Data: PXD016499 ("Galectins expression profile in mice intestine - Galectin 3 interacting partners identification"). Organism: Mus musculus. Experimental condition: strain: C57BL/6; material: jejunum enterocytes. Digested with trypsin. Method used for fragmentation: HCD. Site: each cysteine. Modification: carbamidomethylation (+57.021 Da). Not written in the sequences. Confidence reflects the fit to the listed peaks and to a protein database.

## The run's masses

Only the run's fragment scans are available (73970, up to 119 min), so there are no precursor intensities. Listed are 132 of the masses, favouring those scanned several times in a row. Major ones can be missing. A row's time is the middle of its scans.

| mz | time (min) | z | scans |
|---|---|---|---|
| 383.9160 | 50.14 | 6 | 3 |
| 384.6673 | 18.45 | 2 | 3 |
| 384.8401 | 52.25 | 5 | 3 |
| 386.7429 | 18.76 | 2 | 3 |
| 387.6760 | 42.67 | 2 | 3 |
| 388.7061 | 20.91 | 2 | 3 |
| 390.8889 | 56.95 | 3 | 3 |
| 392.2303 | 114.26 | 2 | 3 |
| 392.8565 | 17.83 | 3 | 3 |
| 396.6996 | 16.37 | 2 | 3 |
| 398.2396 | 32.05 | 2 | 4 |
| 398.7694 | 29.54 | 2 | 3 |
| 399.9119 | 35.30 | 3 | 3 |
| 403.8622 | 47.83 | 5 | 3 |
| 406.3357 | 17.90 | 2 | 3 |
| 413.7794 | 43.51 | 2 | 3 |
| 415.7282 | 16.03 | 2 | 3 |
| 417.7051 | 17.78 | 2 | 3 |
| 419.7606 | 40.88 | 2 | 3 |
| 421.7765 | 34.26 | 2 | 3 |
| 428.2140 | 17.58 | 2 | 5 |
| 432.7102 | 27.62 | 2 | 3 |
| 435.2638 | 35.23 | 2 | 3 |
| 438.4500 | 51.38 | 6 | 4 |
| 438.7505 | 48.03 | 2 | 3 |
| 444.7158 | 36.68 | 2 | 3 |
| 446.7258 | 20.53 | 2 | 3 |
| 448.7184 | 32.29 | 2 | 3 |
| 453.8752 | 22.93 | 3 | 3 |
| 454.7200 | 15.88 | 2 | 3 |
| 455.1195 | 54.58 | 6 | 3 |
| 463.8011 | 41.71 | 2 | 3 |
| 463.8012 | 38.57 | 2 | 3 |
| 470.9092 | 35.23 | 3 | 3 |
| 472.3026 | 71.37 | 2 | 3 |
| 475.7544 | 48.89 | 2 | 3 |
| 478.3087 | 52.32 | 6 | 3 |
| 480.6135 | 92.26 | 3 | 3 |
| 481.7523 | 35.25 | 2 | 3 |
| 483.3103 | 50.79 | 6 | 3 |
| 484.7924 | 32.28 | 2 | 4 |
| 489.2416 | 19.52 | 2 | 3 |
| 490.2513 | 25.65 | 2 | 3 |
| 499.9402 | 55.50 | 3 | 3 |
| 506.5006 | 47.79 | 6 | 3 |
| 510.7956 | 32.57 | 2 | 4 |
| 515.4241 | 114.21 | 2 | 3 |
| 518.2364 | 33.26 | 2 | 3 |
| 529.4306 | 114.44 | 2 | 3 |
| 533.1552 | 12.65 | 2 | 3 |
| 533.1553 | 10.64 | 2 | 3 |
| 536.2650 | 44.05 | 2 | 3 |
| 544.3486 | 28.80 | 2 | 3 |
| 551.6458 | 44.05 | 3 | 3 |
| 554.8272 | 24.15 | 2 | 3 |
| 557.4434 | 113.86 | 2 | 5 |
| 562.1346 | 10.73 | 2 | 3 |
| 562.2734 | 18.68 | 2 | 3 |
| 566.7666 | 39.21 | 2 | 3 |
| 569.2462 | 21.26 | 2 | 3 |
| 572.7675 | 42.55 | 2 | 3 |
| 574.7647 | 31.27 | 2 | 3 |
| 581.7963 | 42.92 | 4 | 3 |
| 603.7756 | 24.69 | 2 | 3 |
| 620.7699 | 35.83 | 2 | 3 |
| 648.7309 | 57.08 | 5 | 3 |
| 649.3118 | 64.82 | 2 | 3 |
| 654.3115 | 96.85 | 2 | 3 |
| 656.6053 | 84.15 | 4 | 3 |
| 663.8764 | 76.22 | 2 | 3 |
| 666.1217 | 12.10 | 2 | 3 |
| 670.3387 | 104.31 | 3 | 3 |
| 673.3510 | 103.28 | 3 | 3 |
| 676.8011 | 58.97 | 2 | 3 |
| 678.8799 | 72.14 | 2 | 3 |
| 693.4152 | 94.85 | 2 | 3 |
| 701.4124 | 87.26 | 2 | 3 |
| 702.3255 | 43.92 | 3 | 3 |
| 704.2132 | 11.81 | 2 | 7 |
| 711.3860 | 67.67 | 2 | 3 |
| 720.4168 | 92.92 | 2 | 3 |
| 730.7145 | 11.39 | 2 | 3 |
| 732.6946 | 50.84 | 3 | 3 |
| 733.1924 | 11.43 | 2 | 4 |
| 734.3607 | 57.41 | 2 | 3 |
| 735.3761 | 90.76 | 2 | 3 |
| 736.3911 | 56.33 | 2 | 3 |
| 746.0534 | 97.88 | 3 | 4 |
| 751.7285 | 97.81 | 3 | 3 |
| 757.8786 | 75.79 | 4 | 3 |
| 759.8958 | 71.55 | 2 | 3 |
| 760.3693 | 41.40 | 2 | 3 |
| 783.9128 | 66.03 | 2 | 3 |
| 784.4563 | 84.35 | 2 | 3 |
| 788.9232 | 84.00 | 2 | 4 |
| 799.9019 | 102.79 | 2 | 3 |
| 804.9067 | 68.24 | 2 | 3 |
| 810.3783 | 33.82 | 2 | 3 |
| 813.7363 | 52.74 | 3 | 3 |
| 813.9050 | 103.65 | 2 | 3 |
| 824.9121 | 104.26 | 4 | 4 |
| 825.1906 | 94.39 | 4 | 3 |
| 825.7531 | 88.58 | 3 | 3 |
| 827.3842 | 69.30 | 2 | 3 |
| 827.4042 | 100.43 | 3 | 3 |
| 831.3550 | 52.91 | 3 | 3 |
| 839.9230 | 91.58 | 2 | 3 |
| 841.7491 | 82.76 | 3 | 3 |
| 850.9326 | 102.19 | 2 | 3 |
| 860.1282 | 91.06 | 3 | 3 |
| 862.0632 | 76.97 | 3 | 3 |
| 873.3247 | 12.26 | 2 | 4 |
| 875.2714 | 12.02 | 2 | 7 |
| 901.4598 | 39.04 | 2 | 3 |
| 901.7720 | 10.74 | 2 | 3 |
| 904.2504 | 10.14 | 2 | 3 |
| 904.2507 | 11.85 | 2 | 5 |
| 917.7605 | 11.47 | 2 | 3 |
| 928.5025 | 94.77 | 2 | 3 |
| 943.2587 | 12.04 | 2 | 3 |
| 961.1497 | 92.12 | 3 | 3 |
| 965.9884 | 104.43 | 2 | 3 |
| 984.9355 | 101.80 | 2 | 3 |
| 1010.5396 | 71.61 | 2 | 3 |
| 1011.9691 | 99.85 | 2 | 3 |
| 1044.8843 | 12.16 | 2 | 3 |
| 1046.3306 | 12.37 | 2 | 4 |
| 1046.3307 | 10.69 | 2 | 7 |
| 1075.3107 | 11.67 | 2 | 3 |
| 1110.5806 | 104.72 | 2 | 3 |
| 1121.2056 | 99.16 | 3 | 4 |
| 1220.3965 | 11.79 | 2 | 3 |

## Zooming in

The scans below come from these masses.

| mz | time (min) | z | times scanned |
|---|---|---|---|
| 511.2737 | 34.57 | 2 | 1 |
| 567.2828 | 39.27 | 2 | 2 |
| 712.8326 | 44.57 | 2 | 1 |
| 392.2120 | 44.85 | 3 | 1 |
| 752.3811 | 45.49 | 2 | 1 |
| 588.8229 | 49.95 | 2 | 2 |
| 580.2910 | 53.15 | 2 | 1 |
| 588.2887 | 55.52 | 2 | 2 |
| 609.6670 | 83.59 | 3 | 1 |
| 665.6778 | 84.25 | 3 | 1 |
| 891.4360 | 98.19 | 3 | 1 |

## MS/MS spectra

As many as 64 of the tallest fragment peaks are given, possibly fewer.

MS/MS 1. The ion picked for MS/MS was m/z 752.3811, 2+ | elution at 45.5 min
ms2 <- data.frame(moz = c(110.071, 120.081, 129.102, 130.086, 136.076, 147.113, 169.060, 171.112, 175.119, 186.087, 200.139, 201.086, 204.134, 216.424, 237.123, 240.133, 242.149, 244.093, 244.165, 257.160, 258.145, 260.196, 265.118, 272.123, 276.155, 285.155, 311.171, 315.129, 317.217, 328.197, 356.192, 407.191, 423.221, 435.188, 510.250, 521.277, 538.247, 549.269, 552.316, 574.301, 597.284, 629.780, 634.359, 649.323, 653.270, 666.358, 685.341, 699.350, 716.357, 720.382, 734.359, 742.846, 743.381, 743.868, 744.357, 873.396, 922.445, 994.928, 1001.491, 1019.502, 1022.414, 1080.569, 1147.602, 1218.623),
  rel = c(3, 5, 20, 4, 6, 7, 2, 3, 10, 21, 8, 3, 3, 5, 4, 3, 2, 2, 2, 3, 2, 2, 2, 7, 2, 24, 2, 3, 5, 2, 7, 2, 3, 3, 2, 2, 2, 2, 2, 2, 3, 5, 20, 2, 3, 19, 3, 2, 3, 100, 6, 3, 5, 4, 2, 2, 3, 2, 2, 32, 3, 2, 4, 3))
Candidate peptides:
1. GDAAVREELM(+15.99)AAVR, 90%
What each peak is: y1 175.12; b3 244.09; y2-NH3 257.16; b4 315.13; y3-NH3 328.20; y12-CH4SO 2+ 634.36; y12 2+ 666.36; prec-CH4SO 2+ 720.38; prec-H2O 2+ 743.38; prec-NH3 2+ 743.87

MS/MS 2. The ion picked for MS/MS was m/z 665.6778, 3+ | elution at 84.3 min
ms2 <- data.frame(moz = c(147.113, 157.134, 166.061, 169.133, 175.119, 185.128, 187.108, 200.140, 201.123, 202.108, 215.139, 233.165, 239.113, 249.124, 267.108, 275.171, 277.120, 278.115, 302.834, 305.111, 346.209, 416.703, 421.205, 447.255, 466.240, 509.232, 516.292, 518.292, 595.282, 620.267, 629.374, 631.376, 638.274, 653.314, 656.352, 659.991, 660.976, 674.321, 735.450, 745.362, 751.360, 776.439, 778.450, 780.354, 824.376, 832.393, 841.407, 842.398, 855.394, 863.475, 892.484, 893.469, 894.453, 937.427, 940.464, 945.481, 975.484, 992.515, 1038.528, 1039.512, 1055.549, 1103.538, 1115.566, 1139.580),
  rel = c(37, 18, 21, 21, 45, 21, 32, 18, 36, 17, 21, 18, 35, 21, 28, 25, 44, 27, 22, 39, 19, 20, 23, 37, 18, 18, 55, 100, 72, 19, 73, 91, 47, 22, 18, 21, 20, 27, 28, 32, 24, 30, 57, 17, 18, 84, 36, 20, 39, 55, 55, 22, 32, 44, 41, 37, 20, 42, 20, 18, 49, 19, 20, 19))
Candidate peptides:
1. LQDINQEVYNFLATAGAK, 99%
What each peak is: y1 147.11; y2-H2O 200.14; y2-NH3 201.12; y3 275.17; y4 346.21; y5 447.26; y6 518.29; y7 631.38; prec-NH3 3+ 659.99; y8 778.45; b7-NH3 824.38; b7 841.41; y9 892.48; b8 940.46; y10-NH3 1038.53; y10 1055.55; b9 1103.54
Probably co-isolated: THNLEPYFESFINNLR/3 at m/z 665.33, with y1 175.12; b2 239.11; b4 466.24; y4 516.29; b5 595.28; y5 629.37; y6 776.44; b7 855.39; y7 863.48; y8 992.52; y9 1139.58

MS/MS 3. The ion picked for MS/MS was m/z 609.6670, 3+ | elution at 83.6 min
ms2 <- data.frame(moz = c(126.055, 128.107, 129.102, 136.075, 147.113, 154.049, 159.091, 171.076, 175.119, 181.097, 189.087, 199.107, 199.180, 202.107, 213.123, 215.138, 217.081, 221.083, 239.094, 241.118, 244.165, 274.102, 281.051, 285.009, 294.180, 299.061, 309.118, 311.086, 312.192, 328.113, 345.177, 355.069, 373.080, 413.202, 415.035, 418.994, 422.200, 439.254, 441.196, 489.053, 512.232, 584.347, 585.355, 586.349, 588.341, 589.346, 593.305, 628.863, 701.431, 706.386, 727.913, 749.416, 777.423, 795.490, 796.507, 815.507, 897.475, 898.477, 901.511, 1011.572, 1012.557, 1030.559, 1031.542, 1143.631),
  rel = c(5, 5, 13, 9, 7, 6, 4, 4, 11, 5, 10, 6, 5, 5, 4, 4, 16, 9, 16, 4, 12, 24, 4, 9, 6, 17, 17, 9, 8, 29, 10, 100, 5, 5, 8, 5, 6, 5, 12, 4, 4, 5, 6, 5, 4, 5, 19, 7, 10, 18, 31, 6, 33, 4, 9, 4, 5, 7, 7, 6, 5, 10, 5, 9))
Candidate peptides:
1. SEGVPTILEEAKELVGR, 99%
What each peak is: y1 175.12; a2 189.09; b2 217.08; b3 274.10; int PTI-H2O 294.18; int PTI 312.19; y11 2+ 628.86; y6 701.43; y13 2+ 727.91; y8 901.51; y9-H2O 1012.56; y9 1030.56; y10 1143.63

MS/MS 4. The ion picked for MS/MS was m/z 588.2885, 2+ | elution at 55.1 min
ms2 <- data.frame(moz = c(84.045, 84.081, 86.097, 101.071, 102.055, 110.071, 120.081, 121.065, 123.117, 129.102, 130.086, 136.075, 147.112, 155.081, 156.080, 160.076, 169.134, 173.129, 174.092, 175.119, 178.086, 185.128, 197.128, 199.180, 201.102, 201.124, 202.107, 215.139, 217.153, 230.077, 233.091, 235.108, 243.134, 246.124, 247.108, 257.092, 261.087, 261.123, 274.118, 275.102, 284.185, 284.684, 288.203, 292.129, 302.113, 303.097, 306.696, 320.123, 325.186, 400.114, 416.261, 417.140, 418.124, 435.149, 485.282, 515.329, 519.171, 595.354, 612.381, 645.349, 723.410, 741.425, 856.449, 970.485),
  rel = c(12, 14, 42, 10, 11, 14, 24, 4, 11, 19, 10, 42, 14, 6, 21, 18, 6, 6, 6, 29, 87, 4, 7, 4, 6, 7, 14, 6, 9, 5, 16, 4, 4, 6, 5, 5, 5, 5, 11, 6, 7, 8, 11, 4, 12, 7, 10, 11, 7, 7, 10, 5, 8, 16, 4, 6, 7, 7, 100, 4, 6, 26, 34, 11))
Candidate peptides:
1. (+42.01)-YNDEPVQIR, 85%
2. anything else, 15%
What each peak is: imm. E-H2O 84.05; imm. L/I 86.10; imm. Q 101.07; imm. E 102.06; imm. Y 136.08; int PV-CO 169.13; y1 175.12; a1 178.09; int PV 197.13; int ND 230.08; y2 288.20; a2 292.13; b2-H2O 302.11; b2-NH3 303.10; y5 2+ 306.70; b2 320.12; int PVQ 325.19; y3 416.26; b3-H2O 417.14; b3-NH3 418.12; b3 435.15; y4 515.33; y5-NH3 595.35; y5 612.38; y6-H2O 723.41; y6 741.43; y7 856.45; y8 970.49

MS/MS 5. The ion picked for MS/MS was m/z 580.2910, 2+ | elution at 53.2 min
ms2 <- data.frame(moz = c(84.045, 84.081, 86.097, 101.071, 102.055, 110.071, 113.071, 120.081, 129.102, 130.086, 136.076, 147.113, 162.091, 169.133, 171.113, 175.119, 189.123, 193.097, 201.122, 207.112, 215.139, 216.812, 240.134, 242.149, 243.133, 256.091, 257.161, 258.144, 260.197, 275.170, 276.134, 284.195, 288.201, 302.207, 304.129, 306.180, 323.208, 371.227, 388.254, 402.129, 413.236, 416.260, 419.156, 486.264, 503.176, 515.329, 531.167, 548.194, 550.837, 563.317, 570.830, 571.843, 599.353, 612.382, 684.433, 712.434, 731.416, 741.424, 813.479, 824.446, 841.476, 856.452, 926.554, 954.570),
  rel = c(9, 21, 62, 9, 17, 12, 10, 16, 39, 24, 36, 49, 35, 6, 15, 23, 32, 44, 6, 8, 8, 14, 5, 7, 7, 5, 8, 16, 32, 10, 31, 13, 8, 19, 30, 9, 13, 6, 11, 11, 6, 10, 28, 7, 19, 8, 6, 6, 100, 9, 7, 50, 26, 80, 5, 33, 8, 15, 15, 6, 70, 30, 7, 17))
Compared with scan 4, this peptide measures about 15.99 Da lighter. Recurring here: that scan's y1, y2, y3, y4, y5, y6 and y7. Moved by the same mass: scan 4's b2 to 304.13, b3 to 419.16.
Candidate peptides:
1. (+26.02)-YNDEPVQIR, 85%
2. anything else, 15%
What each peak is: imm. E-H2O 84.05; imm. L/I 86.10; imm. Q 101.07; imm. E 102.06; imm. Y 136.08; a1 162.09; y1 175.12; a2 276.13; y2 288.20; b2 304.13; b3-NH3 402.13; y3 416.26; b3 419.16; y4 515.33; b4-NH3 531.17; b4 548.19; y5 612.38; y6 741.42; y7 856.45

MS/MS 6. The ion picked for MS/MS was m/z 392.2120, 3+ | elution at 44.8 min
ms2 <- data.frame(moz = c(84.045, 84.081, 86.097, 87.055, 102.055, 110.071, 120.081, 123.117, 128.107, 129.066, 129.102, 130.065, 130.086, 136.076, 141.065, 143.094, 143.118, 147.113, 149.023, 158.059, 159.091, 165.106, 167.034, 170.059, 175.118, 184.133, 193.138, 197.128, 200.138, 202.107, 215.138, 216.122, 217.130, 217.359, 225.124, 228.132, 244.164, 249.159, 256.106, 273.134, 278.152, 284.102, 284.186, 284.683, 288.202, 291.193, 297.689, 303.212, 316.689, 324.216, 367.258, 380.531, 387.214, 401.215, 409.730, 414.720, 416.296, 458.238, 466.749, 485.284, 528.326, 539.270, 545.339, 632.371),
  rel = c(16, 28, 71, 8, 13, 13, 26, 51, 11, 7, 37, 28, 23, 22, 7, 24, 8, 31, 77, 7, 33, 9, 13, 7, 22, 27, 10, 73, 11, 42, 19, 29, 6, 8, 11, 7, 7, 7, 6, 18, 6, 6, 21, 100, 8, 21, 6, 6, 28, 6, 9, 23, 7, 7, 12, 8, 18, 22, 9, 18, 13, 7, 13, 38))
Candidate peptides:
1. ELNWSELRK, 99%
What each peak is: imm. E-H2O 84.05; imm. K-NH3 84.08; imm. L/I 86.10; imm. N 87.06; a1 102.06; y1-H2O 129.10; y1-NH3 130.09; y1 147.11; imm. W 159.09; y3-NH3 2+ 200.14; a2 215.14; b2-H2O 225.12; y2 303.21; y5 2+ 316.69; y6-NH3 2+ 401.22; y6 2+ 409.73; y3 416.30; y7-NH3 2+ 458.24; y7 2+ 466.75; y4 545.34; y5 632.37

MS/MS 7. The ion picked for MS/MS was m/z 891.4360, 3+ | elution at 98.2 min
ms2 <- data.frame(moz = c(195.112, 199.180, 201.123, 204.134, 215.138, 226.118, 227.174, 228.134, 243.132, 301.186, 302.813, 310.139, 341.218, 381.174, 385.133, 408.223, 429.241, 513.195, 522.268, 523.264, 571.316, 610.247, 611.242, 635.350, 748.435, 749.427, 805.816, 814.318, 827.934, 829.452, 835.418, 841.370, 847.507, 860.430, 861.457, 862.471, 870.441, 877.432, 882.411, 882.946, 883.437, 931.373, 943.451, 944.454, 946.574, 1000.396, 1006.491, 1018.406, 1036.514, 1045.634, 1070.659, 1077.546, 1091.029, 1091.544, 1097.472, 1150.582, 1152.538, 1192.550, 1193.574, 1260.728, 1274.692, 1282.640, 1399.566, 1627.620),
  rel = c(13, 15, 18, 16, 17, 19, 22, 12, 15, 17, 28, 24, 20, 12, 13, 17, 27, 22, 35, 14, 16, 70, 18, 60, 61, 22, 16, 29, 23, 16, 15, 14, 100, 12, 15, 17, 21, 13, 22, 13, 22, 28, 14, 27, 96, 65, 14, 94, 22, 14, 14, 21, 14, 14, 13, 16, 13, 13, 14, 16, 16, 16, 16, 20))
Candidate peptides: no reliable match

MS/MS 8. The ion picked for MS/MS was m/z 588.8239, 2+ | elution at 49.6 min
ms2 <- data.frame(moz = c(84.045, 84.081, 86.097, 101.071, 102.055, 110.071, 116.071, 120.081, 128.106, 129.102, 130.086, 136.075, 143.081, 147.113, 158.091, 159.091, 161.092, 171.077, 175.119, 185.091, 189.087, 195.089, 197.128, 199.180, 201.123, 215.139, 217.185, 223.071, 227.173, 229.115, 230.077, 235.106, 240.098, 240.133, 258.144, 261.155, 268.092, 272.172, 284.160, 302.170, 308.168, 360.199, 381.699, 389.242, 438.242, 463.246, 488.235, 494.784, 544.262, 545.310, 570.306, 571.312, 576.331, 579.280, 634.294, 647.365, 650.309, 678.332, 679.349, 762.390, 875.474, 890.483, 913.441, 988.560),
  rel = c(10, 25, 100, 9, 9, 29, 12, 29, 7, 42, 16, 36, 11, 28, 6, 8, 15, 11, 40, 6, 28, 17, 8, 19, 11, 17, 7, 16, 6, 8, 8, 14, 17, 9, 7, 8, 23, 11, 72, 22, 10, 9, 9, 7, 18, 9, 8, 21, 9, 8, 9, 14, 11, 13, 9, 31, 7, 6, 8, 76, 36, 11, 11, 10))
Candidate peptides:
1. STLIDALCRK, 99%
What each peak is: imm. K-NH3 84.08; imm. L/I 86.10; y1-H2O 129.10; y1-NH3 130.09; y1 147.11; a2 161.09; b2-H2O 171.08; b2 189.09; int TL-H2O 197.13; int LI-CO 199.18; int TL 215.14; int LI 227.17; b3-H2O 284.16; b3 302.17; y6 2+ 381.70; y7 2+ 438.24; y3 463.25; y8 2+ 494.78; y9 2+ 545.31; y4 576.33; y5 647.37; y6 762.39; y7 875.47; y8 988.56

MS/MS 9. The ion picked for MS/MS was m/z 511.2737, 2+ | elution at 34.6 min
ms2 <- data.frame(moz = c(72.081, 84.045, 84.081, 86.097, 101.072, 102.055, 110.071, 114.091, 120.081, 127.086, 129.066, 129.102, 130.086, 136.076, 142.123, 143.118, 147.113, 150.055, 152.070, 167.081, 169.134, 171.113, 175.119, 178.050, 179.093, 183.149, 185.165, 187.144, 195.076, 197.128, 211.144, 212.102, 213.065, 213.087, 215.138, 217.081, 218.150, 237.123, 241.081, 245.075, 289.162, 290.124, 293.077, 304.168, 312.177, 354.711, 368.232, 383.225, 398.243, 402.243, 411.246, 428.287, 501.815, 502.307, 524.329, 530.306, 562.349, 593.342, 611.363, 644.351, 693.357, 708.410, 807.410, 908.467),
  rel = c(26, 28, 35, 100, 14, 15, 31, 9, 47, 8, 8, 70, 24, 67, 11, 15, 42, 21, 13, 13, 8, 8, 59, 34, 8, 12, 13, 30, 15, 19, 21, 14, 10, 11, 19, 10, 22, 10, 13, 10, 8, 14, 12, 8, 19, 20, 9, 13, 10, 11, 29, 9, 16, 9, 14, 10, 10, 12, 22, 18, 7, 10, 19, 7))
Candidate peptides:
1. LTYNQLNR, 99%
What each peak is: imm. Q-NH3 84.05; imm. L/I 86.10; imm. Q 101.07; imm. Y 136.08; y1 175.12; a2 187.14; b2-H2O 197.13; b2 215.14; y2 289.16; y3 402.24; y4 530.31; y5 644.35; y6 807.41; y7 908.47

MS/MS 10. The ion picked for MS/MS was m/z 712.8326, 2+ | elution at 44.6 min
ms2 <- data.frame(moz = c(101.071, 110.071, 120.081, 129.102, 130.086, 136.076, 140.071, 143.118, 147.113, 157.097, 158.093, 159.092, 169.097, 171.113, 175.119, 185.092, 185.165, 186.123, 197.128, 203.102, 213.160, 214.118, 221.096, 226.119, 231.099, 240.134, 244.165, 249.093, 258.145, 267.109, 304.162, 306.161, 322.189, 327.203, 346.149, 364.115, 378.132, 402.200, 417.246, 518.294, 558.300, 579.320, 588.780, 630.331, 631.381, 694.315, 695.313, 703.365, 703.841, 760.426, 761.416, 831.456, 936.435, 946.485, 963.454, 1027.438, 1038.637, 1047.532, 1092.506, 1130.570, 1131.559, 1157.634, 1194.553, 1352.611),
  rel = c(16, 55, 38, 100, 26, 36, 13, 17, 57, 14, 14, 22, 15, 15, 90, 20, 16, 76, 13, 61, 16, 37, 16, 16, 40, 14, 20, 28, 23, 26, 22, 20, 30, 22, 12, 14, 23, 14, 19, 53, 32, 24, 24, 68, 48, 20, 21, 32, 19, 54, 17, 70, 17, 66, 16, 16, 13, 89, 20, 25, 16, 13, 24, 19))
Candidate peptides:
1. TEM(+15.99)TDAELTIER, 99%
What each peak is: y1-NH3 158.09; y1 175.12; a2 203.10; b2 231.10; y2 304.16; int M(+15.99)TD 364.12; b3 378.13; y3 417.25; y4 518.29; y10-H2O 2+ 588.78; y5 631.38; y6 760.43; y7 831.46; y8 946.49; y9 1047.53; y10-CH4SO 1130.57

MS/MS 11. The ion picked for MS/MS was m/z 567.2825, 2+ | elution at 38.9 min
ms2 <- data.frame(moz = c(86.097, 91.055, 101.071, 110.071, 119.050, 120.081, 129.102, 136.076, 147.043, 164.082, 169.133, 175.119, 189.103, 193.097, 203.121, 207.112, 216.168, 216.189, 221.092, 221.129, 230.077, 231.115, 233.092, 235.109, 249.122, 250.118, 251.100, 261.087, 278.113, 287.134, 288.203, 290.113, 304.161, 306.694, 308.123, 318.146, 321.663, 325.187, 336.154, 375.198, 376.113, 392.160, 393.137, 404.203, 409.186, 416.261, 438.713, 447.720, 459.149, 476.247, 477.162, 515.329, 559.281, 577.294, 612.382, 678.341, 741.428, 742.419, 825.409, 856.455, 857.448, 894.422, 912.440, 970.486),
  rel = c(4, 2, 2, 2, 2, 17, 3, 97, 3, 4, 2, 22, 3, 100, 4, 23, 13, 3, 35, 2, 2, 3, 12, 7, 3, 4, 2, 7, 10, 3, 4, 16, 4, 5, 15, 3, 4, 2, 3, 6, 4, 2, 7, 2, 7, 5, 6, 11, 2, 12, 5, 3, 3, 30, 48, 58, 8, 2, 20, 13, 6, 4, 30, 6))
Relative to scan 5, this peptide measures about 26.02 Da lighter. Shared peaks include scan 5's y1, y2, y3, y4, y5, y6 and y7. Moved by the same mass: scan 5's b2 to 278.11, b3 to 393.14.
Candidate peptides:
1. YNDEPVQIR, 99%
What each peak is: imm. L/I 86.10; imm. Q 101.07; imm. Y 136.08; y1 175.12; a2 250.12; b2-NH3 261.09; b2 278.11; y2 288.20; y5 2+ 306.69; int PVQ 325.19; b3-NH3 376.11; b3 393.14; y3 416.26; y4 515.33; y5 612.38; y6 741.43; y7 856.46; y8 970.49
Probably co-isolated: GYSFTTTAER/2 at m/z 566.77, with b2 221.09; y2 304.16; b3 308.12; y3 375.20; y4 476.25; y5 577.29; y6 678.34; y7 825.41; y8 912.44

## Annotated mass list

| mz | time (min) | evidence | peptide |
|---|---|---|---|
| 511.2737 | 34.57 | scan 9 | LTYNQLNR |
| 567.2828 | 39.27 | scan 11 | YNDEPVQIR |
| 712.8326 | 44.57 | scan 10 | TEM(+15.99)TDAELTIER |
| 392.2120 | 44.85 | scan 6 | ELNWSELRK |
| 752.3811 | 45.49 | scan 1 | GDAAVREELM(+15.99)AAVR |
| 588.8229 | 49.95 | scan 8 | STLIDALCRK |
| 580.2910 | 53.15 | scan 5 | (+26.02)-YNDEPVQIR |
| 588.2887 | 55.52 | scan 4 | (+42.01)-YNDEPVQIR |
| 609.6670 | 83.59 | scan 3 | SEGVPTILEEAKELVGR |
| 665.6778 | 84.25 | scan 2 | LQDINQEVYNFLATAGAK |
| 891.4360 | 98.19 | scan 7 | unassigned |